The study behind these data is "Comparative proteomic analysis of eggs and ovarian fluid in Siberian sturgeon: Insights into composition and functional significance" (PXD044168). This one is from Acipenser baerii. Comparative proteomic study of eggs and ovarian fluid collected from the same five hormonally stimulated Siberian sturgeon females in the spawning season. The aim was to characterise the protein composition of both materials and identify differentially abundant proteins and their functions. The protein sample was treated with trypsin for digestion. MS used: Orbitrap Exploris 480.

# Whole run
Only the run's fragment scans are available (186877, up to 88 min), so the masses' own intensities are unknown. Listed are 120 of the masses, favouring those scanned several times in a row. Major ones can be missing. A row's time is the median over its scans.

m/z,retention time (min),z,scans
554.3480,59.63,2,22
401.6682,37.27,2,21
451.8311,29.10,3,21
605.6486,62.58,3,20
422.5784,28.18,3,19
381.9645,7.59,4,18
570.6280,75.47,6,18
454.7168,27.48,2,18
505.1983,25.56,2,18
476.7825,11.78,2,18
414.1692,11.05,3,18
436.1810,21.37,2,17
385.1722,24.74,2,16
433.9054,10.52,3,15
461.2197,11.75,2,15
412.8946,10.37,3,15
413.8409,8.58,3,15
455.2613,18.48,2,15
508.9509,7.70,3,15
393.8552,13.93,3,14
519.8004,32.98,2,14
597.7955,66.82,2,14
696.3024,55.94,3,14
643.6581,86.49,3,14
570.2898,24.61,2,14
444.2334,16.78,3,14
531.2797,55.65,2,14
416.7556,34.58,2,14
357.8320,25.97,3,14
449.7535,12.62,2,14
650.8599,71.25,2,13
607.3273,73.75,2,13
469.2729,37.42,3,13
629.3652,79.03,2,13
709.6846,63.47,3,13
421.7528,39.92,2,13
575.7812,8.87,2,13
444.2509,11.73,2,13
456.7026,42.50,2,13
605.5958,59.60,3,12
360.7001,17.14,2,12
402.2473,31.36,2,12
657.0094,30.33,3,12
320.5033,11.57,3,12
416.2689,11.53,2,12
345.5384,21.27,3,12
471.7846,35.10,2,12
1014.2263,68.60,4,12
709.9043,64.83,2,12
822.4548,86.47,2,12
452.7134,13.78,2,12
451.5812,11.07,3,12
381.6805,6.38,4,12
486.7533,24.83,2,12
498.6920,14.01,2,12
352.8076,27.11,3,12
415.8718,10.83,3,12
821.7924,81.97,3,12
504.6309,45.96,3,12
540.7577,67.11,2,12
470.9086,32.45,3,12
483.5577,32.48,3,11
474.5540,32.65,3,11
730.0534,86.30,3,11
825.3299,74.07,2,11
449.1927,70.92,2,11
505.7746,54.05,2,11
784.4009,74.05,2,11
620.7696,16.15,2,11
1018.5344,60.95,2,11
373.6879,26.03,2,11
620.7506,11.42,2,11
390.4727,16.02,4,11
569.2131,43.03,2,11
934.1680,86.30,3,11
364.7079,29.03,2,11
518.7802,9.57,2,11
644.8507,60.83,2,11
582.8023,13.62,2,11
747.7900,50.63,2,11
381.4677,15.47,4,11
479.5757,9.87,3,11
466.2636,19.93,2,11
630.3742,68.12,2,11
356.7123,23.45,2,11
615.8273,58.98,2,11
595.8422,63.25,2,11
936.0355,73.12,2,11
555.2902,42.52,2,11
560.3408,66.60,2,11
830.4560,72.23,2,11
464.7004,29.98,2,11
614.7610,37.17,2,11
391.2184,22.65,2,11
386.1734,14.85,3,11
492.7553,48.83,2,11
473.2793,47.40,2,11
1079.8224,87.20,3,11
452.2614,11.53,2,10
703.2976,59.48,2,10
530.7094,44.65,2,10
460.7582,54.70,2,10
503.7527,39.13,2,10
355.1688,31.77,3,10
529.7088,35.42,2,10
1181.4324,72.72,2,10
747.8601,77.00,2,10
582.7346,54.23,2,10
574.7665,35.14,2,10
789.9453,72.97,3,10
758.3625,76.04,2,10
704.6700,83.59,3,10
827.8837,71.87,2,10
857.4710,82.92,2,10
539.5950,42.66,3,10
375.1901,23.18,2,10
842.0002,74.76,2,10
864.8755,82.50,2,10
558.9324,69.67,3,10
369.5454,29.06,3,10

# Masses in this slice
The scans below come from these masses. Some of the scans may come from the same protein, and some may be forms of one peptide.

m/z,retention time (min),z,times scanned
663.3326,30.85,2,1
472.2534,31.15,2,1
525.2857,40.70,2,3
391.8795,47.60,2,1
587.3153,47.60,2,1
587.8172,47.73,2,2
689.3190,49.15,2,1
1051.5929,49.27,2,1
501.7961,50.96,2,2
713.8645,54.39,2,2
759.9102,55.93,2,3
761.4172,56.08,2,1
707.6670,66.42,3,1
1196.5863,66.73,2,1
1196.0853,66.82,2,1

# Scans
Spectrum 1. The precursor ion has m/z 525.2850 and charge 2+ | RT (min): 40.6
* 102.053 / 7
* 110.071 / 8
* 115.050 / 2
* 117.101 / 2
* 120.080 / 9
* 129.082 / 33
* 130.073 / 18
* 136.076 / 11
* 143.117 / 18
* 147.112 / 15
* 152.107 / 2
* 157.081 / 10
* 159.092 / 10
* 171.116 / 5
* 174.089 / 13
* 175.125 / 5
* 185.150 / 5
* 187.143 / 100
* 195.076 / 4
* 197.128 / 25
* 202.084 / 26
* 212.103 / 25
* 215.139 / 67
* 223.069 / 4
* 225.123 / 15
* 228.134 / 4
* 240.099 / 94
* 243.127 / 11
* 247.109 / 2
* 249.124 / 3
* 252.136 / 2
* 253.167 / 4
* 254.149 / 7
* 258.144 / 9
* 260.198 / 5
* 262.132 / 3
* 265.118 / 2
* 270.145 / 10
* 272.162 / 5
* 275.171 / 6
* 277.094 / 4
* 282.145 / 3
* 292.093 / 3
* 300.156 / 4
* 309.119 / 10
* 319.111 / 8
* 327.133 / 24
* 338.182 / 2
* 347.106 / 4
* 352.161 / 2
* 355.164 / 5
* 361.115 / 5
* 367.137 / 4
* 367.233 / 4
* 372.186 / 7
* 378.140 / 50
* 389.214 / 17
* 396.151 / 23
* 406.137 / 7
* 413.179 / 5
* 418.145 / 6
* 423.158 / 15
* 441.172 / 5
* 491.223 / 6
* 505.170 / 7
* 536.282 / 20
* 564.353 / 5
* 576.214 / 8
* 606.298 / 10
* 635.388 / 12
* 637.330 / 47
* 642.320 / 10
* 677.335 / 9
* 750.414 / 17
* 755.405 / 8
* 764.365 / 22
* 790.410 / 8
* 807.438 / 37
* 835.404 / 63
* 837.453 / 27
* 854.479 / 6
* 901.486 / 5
Candidates, best first: {"ELGLTFNQK": "99%"}
From: Non-selective voltage-gated ion channel VDAC3 (vdac2, A0AAD8CS14, Acipenser oxyrinchus)
Interpreted peaks: imm(F) = 120.080; y1 = 147.112; a2 = 215.139; b2-H2O = 225.123; y2-NH3 = 258.144; a3 = 272.162; y2 = 275.171; b3-H2O = 282.145; b3 = 300.156; y3-NH3 = 372.186; y3 = 389.214; internal TFNQ = 491.223; y4 = 536.282; y5 = 637.330; y6 = 750.414; y7-NH3 = 790.410; y7 = 807.438

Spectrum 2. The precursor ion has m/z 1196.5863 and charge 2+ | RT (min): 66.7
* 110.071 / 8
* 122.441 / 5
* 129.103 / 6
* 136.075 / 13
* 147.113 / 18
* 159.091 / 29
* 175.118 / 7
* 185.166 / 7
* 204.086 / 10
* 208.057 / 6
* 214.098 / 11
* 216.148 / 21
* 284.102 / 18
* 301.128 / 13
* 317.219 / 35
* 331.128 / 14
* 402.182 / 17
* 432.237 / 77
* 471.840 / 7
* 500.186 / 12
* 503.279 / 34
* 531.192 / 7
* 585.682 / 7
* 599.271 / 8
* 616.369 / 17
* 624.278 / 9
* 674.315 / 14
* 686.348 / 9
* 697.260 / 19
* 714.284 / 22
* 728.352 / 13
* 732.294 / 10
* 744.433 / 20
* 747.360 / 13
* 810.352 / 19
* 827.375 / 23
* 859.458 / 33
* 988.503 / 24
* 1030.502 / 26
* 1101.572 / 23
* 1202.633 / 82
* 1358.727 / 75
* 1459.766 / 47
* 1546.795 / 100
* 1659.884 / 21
Candidates, best first: {"WNTDNTLSTGVTLEDQLADGLK selected as M+1": "99%"}
From: Non-selective voltage-gated ion channel VDAC3 (vdac2, A0AAD8CS14, Acipenser oxyrinchus)
Interpreted peaks: y1-H2O = 129.103; y1 = 147.113; imm(W) = 159.091; b2-NH3 = 284.102; b2 = 301.128; y3 = 317.219; internal NTD = 331.128; b3 = 402.182; b4-NH3 = 500.186; y5 = 503.279; y6 = 616.369; b6-H2O = 714.284; b6 = 732.294; y7 = 744.433; b7-H2O = 827.375; y8 = 859.458; y9 = 988.503; y10 = 1101.572; y11 = 1202.633; y13 = 1358.727; y14 = 1459.766; y15 = 1546.795; y16 = 1659.884

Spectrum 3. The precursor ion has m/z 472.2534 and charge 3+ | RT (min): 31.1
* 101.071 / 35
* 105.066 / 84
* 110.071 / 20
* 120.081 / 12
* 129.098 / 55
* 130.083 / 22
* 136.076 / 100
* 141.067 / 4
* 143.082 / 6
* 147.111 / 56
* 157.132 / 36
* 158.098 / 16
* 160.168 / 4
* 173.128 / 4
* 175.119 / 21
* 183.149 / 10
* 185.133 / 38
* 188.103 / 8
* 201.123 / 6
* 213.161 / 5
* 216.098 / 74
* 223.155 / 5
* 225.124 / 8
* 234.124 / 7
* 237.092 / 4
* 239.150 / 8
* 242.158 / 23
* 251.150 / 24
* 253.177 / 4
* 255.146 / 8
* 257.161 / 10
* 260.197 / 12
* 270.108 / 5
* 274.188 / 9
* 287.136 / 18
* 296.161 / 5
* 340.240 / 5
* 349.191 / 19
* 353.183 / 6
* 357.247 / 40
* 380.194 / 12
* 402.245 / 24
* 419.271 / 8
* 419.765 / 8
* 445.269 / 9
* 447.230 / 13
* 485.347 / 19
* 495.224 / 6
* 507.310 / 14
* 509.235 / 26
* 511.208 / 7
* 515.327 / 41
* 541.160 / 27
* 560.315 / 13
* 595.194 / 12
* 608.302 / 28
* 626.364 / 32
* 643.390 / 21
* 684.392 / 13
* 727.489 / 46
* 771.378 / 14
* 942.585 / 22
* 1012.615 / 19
Candidates, best first: {"LHEEVYQLQVR selected as M+1": "99%"}
From: F-box only protein 50 (nccrp1, A0AAD8CNP9, Acipenser oxyrinchus)
Interpreted peaks: imm(Q) = 101.071; imm(H) = 110.071; imm(Y) = 136.076; y1 = 175.119; a2 = 223.155; b2 = 251.150; y2-NH3 = 257.161; y2 = 274.188; b3 = 380.194; y3 = 402.245; b4 = 509.235; y4 = 515.327; b5 = 608.302; y5-NH3 = 626.364; y5 = 643.390; b6 = 771.378

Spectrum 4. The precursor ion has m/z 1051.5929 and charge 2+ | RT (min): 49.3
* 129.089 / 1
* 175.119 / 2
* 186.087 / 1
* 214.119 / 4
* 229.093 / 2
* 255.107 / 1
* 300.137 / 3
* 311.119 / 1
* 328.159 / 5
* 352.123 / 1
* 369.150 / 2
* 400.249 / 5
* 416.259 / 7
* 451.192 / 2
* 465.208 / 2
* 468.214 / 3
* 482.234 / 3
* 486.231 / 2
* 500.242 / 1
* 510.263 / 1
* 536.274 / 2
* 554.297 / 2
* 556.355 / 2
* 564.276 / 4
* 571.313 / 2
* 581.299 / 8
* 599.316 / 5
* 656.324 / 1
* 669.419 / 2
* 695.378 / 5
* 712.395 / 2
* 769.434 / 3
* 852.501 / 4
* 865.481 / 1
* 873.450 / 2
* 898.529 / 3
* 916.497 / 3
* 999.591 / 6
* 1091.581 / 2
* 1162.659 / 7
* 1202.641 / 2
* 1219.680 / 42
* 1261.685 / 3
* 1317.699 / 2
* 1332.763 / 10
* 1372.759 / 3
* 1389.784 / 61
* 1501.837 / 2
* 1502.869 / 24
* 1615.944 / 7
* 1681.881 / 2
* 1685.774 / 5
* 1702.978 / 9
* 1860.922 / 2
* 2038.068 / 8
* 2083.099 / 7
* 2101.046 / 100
Candidates, best first: {"VNNASLIGIGYTQTLRPGVK selected as M+1": "99%"}
From: Non-selective voltage-gated ion channel VDAC3 (vdac2, A0AAD8CS14, Acipenser oxyrinchus)
Interpreted peaks: internal NA = 186.087; b2 = 214.119; internal NN = 229.093; b3 = 328.159; y4 = 400.249; b5-H2O = 468.214; b5 = 486.231; y5 = 556.355; b6-H2O = 581.299; b6 = 599.316; b7-NH3 = 695.378; b7 = 712.395; b9-NH3 = 865.481; y9 = 999.591; y10 = 1162.659; y11-NH3 = 1202.641; y11 = 1219.680; y12 = 1332.763; y13-NH3 = 1372.759; y13 = 1389.784; y14 = 1502.869; y15 = 1615.944; y16 = 1702.978

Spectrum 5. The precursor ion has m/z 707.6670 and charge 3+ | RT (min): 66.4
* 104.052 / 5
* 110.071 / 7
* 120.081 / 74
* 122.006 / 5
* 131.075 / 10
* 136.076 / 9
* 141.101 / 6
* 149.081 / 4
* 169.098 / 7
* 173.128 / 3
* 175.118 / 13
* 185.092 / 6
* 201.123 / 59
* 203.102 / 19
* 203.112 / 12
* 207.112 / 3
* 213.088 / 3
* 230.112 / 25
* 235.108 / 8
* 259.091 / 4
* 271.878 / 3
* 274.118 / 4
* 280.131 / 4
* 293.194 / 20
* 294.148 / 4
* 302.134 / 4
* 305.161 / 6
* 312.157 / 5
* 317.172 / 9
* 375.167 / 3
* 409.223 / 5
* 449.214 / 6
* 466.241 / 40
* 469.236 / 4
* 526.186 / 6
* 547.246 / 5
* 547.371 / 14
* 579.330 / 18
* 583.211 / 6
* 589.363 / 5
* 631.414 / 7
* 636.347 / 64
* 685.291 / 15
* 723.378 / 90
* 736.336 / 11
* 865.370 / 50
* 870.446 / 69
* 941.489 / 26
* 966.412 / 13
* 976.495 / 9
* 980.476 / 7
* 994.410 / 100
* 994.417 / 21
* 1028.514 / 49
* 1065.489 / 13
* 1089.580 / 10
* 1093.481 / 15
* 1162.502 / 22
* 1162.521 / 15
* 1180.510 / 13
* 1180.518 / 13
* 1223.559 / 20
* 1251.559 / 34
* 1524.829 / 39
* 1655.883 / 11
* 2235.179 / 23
Candidates, best first: {"C(+45.99)GYRPIEEVSAFSGIGSFR": "99%"}
From: Ovochymase-2-like (OVCH2, A0AAD8DHS7, Acipenser oxyrinchus)
Interpreted peaks: imm(F) = 120.081; imm(Y) = 136.076; y1 = 175.118; internal FS-CO = 207.112; internal FS = 235.108; internal EE = 259.091; y2-NH3 = 305.161; y3 = 409.223; y4-NH3 = 449.214; y4 = 466.241; b4 = 526.186; b9^2 = 547.246; y5 = 579.330; y6 = 636.347; y7 = 723.378; b6 = 736.336; b7 = 865.370; y8 = 870.446; y9 = 941.489; a8 = 966.412; b8 = 994.410; y10 = 1028.514; a9 = 1065.489; b9 = 1093.481; b10-H2O = 1162.502; b10 = 1180.510; a11 = 1223.559; b11 = 1251.559

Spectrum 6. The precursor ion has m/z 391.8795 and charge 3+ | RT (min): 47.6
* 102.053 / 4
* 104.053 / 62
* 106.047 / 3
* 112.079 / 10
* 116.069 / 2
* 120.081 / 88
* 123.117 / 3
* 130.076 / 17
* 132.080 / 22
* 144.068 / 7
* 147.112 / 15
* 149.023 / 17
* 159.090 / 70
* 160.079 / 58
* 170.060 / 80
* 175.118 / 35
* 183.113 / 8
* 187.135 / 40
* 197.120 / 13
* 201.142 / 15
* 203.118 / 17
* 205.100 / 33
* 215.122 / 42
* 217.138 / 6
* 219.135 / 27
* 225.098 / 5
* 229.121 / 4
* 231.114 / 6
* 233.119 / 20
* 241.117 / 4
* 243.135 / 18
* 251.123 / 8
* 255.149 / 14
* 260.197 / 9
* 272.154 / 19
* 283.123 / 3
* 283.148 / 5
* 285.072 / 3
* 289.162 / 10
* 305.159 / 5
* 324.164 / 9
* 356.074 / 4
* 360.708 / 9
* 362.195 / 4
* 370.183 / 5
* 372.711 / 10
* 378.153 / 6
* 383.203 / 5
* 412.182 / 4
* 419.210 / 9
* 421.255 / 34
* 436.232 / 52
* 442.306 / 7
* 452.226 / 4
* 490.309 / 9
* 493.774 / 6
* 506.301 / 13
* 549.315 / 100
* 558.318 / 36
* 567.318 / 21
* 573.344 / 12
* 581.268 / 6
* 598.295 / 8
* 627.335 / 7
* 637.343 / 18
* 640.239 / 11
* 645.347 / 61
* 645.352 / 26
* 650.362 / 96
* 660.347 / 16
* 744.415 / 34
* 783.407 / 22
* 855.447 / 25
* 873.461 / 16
Candidates, best first: {"WLEVSHVFR selected as M+1": "99%"}
From: F-box only protein 50 (nccrp1, A0AAD8CNP9, Acipenser oxyrinchus)
Interpreted peaks: imm(E) = 102.053; imm(F) = 120.081; imm(W) = 159.090; y1 = 175.118; y2-NH3 = 305.159; internal VSH = 324.164; y6^2 = 372.711; y3 = 421.255; y8^2 = 493.774; y4 = 558.318; y5-H2O = 627.335; y5 = 645.347; y6 = 744.415; y7-H2O = 855.447; y7 = 873.461

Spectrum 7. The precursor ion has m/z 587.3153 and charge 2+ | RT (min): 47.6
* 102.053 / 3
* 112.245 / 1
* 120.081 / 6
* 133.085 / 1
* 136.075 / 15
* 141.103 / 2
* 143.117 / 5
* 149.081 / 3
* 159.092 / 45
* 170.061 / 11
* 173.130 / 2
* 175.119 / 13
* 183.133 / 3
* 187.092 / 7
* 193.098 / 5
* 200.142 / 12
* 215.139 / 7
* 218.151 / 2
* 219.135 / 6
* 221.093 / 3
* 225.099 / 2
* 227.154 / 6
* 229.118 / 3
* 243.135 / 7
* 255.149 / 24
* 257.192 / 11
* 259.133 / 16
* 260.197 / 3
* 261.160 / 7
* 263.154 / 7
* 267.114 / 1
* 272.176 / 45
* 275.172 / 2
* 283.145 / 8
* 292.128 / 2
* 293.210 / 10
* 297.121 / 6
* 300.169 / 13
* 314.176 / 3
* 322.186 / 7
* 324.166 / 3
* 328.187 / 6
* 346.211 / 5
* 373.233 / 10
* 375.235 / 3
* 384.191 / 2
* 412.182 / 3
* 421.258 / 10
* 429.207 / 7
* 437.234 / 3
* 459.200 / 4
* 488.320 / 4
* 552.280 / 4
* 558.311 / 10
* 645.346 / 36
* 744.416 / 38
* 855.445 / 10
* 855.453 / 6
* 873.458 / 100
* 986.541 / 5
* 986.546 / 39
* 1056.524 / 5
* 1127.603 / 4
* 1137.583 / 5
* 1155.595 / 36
Candidates, best first: {"WLEVSHVFR selected as M+1": "99%"}
From: F-box only protein 50 (nccrp1, A0AAD8CNP9, Acipenser oxyrinchus)
Interpreted peaks: imm(E) = 102.053; imm(F) = 120.081; imm(W) = 159.092; y1 = 175.119; internal LE-CO = 215.139; internal SH = 225.099; internal EV = 229.118; internal LE = 243.135; a2 = 272.176; b2 = 300.169; y5-H2O^2 = 314.176; y2 = 322.186; internal VSH = 324.166; y3 = 421.258; b3 = 429.207; y7^2 = 437.234; y4 = 558.311; y5 = 645.346; y6 = 744.416; y7-H2O = 855.445; y7 = 873.458; y8 = 986.541

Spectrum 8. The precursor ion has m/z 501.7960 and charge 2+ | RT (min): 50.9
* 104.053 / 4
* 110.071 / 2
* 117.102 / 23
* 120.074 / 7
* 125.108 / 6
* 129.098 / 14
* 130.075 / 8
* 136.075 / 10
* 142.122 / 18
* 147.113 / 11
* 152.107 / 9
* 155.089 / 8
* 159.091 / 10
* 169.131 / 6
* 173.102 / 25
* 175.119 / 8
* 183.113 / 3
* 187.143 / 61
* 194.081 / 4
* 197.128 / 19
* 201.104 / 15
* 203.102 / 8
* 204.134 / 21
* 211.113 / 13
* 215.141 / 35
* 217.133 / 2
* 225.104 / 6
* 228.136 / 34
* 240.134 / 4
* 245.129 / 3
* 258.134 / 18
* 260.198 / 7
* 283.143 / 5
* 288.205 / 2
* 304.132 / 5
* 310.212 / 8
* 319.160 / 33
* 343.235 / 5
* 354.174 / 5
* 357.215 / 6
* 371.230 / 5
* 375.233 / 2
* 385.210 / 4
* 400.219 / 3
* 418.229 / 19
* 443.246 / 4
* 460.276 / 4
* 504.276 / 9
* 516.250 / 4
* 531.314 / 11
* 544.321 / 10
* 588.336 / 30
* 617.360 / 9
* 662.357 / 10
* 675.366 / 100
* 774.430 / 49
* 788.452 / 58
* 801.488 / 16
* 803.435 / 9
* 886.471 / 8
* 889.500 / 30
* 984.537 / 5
Candidates, best first: {"LTLSGLVDGK": "99%"}
From: Non-selective voltage-gated ion channel VDAC3 (vdac2, A0AAD8CS14, Acipenser oxyrinchus)
Interpreted peaks: y1 = 147.113; a2 = 187.143; b2-H2O = 197.128; y2 = 204.134; b2 = 215.141; b3-H2O = 310.212; y3 = 319.160; internal SGLV = 357.215; internal LSGL = 371.230; internal GLVD = 385.210; y4-H2O = 400.219; y4 = 418.229; y5 = 531.314; y6 = 588.336; y7 = 675.366; y8 = 788.452; y9 = 889.500

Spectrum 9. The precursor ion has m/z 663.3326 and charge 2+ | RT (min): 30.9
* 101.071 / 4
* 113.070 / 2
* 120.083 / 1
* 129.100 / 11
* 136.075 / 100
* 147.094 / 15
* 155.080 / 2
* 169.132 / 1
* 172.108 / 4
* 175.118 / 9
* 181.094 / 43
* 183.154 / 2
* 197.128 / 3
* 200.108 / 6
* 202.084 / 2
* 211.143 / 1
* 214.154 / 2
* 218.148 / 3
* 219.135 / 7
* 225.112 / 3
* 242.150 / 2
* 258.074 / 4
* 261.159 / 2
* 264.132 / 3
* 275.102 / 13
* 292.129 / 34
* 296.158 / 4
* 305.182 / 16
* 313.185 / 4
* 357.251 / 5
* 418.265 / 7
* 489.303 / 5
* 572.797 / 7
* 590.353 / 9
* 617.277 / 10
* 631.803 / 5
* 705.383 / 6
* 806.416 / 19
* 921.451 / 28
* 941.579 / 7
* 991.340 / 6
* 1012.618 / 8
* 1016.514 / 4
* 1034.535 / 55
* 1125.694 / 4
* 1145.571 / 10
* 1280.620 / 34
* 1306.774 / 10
Candidates, best first: {"YQLDTDTAISAK": "99%"}
From: Non-selective voltage-gated ion channel VDAC3 (vdac2, A0AAD8CS14, Acipenser oxyrinchus)
Interpreted peaks: imm(Q) = 101.071; y1-H2O = 129.100; imm(Y) = 136.075; internal QL-CO = 214.154; y2 = 218.148; internal QL = 242.150; a2 = 264.132; b2-NH3 = 275.102; b2 = 292.129; y3 = 305.182; y4 = 418.265; y5 = 489.303; y11-H2O^2 = 572.797; y6 = 590.353; y7 = 705.383; y9 = 921.451; y10 = 1034.535; y11-NH3 = 1145.571

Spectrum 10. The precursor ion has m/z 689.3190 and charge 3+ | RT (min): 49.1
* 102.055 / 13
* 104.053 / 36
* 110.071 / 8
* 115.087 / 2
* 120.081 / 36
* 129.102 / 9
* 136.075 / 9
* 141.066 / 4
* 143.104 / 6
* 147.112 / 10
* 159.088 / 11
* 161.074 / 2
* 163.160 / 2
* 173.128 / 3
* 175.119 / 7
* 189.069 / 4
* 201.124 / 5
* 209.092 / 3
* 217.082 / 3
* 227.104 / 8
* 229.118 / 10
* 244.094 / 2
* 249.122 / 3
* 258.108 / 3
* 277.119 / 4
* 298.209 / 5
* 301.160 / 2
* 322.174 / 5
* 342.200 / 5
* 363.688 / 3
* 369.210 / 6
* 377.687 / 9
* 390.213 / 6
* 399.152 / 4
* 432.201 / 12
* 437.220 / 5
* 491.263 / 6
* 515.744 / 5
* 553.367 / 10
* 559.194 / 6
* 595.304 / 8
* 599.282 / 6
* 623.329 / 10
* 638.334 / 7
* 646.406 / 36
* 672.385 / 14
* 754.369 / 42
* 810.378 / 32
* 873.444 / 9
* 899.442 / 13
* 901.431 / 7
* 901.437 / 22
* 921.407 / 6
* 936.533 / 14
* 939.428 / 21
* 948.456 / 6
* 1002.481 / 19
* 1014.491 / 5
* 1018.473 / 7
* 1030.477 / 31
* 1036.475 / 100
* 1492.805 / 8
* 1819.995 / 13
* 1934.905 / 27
Candidates, best first: {"MGSRPPQFEPEGDFTGWK": "99%"}
From: F-box only protein 50 (nccrp1, A0AAD8CNP9, Acipenser oxyrinchus)
Interpreted peaks: imm(E) = 102.055; imm(M) = 104.053; imm(F) = 120.081; y1-H2O = 129.102; y1 = 147.112; a2 = 161.074; b2 = 189.069; internal EP-H2O = 209.092; internal EP = 227.104; internal FT = 249.122; internal FE = 277.119; internal GSR = 301.160; b7^2 = 377.687; y3 = 390.213; internal PEGD = 399.152; b4 = 432.201; y4 = 491.263; b9^2 = 515.744; internal PPQFE = 599.282; y5 = 638.334; b7 = 754.369; y7 = 810.378; a8 = 873.444; b8 = 901.437; y8-H2O = 921.407; y8 = 939.428; a9 = 1002.481; y9-H2O = 1018.473; b9 = 1030.477; y9 = 1036.475; y17 = 1934.905

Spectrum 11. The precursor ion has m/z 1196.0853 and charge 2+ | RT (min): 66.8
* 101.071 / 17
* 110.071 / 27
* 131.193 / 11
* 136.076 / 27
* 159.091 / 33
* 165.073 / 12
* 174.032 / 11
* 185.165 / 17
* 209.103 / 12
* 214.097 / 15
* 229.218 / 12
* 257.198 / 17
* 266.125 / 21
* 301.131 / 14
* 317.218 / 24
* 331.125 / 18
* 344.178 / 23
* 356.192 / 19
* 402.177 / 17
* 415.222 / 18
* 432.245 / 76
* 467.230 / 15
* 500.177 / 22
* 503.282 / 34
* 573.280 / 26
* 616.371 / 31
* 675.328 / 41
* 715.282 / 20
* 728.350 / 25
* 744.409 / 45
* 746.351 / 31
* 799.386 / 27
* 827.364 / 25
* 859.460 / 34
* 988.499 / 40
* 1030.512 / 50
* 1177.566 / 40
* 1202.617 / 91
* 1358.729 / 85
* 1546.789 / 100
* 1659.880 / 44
Candidates, best first: {"WNTDNTLSTGVTLEDQLADGLK": "99%"}
From: Non-selective voltage-gated ion channel VDAC3 (vdac2, A0AAD8CS14, Acipenser oxyrinchus)
Interpreted peaks: imm(Q) = 101.071; imm(W) = 159.091; b2 = 301.131; y3 = 317.218; internal NTD = 331.125; b3 = 402.177; y4-NH3 = 415.222; y4 = 432.245; b4-NH3 = 500.177; y5 = 503.282; y6 = 616.371; b6-NH3 = 715.282; b7-H2O = 827.364; y8 = 859.460; y9 = 988.499; y11 = 1202.617; y13 = 1358.729; y15 = 1546.789; y16 = 1659.880

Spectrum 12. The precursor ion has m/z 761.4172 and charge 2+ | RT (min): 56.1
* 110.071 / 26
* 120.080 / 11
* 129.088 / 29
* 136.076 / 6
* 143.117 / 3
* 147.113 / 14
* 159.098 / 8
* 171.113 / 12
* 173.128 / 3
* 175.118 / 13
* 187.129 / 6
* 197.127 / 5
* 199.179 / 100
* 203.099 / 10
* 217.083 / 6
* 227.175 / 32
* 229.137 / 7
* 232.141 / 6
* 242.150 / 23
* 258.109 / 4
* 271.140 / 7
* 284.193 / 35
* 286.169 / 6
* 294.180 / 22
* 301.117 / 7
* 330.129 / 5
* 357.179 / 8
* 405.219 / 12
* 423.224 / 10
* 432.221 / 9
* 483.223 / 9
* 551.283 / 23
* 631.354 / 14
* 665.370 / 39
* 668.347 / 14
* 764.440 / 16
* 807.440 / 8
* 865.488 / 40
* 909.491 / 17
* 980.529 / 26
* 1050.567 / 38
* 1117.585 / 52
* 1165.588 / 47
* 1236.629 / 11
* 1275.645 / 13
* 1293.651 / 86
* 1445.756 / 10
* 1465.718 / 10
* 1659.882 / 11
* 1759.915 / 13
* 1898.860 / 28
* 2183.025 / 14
Candidates, best first: {"LLGADGQ(+0.98)TVIQEFK selected as M+2": "55%", "LLGADGQTVIQEFK selected as M+3": "30%"}
From: F-box only protein 50 (nccrp1, A0AAD8CNP9, Acipenser oxyrinchus)
Interpreted peaks under the best match: imm(F) = 120.080; internal LG-CO = 143.117; y1 = 147.113; internal LG = 171.113; a2 = 199.179; b2 = 227.175; internal IQ = 242.150; internal QE = 258.109; b3 = 284.193; y2 = 294.180; internal GADG = 301.117; internal LGAD = 357.179; y3-H2O = 405.219; y3 = 423.224; y4 = 551.283; y9 = 1050.567; y10 = 1165.588; y11 = 1236.629; y12-H2O = 1275.645; y12 = 1293.651

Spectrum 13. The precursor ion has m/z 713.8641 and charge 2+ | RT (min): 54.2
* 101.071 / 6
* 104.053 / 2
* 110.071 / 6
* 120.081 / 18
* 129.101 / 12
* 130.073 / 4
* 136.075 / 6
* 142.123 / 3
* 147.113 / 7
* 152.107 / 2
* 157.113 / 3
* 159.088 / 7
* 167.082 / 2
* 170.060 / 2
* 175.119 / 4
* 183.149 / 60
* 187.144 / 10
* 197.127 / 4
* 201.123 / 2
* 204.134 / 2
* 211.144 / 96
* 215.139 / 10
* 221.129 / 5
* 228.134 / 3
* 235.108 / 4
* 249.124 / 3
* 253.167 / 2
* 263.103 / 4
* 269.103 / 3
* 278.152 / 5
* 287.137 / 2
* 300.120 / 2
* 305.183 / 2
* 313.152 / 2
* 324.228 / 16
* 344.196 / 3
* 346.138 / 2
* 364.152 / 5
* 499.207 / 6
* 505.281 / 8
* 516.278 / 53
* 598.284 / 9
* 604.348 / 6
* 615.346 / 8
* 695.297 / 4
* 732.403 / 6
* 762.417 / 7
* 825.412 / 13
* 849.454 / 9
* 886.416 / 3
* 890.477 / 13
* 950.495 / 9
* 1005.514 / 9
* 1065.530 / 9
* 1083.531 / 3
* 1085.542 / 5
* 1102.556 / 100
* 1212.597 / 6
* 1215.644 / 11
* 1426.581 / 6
Candidates, best first: {"LTFDTSFVPNTGK": "99%"}
From: Non-selective voltage-gated ion channel VDAC3 (vdac2, A0AAD8CS14, Acipenser oxyrinchus)
Interpreted peaks: imm(F) = 120.081; y1-H2O = 129.101; y1 = 147.113; a2 = 187.144; b2-H2O = 197.127; y2 = 204.134; b2 = 215.139; y3 = 305.183; internal PNT = 313.152; b3-H2O = 344.196; internal TFD-H2O = 346.138; internal TFD = 364.152; y5 = 516.278; y11-NH3^2 = 598.284; y6 = 615.346; y7 = 762.417; y8 = 849.454; y9 = 950.495; y10 = 1065.530; y11 = 1212.597

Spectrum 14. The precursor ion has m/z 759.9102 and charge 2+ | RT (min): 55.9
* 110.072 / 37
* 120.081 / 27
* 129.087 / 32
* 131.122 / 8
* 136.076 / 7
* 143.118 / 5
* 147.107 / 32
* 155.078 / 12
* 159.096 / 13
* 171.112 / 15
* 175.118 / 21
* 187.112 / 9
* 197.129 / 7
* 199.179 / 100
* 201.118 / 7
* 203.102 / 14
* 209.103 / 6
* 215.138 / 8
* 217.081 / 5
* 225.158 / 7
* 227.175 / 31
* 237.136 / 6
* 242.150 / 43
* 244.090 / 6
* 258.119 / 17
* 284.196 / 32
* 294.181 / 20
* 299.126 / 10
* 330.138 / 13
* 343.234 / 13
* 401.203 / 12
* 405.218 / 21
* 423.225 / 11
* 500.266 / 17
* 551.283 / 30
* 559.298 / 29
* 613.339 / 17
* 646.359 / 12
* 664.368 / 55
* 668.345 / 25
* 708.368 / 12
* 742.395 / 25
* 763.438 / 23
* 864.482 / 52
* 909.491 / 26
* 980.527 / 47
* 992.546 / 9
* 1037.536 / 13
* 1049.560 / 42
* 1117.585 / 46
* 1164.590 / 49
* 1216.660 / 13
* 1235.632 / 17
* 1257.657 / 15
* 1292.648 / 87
Candidates, best first: {"LLGADGQTVIQEFK": "99%"}
From: F-box only protein 50 (nccrp1, A0AAD8CNP9, Acipenser oxyrinchus)
Interpreted peaks: imm(F) = 120.081; internal LG-CO = 143.118; internal LG = 171.112; a2 = 199.179; b2 = 227.175; internal IQ = 242.150; b3 = 284.196; y2 = 294.181; y3-H2O = 405.218; y3 = 423.225; y4 = 551.283; y5-H2O = 646.359; y5 = 664.368; y6 = 763.438; y7 = 864.482; y8 = 992.546; y9 = 1049.560; y10 = 1164.590; y11 = 1235.632; y12 = 1292.648

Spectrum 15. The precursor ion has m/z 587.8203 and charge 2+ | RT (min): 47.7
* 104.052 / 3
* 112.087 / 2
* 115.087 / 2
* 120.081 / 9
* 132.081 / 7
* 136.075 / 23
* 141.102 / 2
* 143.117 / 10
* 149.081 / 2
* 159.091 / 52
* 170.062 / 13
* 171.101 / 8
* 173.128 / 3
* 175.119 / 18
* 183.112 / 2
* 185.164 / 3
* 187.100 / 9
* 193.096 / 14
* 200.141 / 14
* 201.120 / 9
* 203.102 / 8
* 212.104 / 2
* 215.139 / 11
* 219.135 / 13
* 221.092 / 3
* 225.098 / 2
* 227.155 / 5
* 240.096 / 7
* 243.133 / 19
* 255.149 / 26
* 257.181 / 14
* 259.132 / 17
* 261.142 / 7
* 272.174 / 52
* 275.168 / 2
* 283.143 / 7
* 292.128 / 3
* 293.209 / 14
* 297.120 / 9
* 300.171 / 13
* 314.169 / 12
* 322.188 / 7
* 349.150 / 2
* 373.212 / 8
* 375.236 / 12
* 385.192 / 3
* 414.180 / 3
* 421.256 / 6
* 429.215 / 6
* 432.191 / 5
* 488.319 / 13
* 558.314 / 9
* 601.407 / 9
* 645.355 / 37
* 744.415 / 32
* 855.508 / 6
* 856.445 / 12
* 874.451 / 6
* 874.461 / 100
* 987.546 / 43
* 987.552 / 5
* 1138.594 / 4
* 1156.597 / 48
Candidates, best first: {"WLEVSHVFR selected as M+2": "99%"}
From: F-box only protein 50 (nccrp1, A0AAD8CNP9, Acipenser oxyrinchus)
Interpreted peaks: imm(R-NH3) = 112.087; imm(F) = 120.081; imm(W) = 159.091; y1 = 175.119; a2 = 272.174; b2 = 300.171; y5-H2O^2 = 314.169; y2 = 322.188; y3 = 421.256; b3 = 429.215; y4 = 558.314; y6 = 744.415

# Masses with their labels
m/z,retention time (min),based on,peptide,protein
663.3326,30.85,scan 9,YQLDTDTAISAK,vdac2
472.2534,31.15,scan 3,LHEEVYQLQVR selected as M+1,nccrp1
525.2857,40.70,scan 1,ELGLTFNQK,vdac2
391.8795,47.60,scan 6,WLEVSHVFR selected as M+1,nccrp1
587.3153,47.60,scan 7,WLEVSHVFR selected as M+1,nccrp1
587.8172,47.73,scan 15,WLEVSHVFR selected as M+2,nccrp1
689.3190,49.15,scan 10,MGSRPPQFEPEGDFTGWK,nccrp1
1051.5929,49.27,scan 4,VNNASLIGIGYTQTLRPGVK selected as M+1,vdac2
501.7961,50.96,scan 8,LTLSGLVDGK,vdac2
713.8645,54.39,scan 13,LTFDTSFVPNTGK,vdac2
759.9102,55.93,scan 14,LLGADGQTVIQEFK,nccrp1
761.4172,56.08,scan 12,LLGADGQ(+0.98)TVIQEFK selected as M+2 (uncertain),nccrp1
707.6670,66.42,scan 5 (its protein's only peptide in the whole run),C(+45.99)GYRPIEEVSAFSGIGSFR,OVCH2 (rests on one peptide)
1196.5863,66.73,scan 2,WNTDNTLSTGVTLEDQLADGLK selected as M+1,vdac2
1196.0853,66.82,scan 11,WNTDNTLSTGVTLEDQLADGLK,vdac2

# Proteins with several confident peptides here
- Scans 1, 2, 4, 8, 9, 11 and 13: 6 peptides of Non-selective voltage-gated ion channel VDAC3 (vdac2, A0AAD8CS14, Acipenser oxyrinchus). These scans cover residues 66-109 and 225-266 of its 283 residues.
- Scans 3, 6, 7, 10, 12, 14 and 15: 4 peptides of F-box only protein 50 (nccrp1, A0AAD8CNP9, Acipenser oxyrinchus). These scans cover residues 69-86, 150-174 and 188-196 of its 235 residues.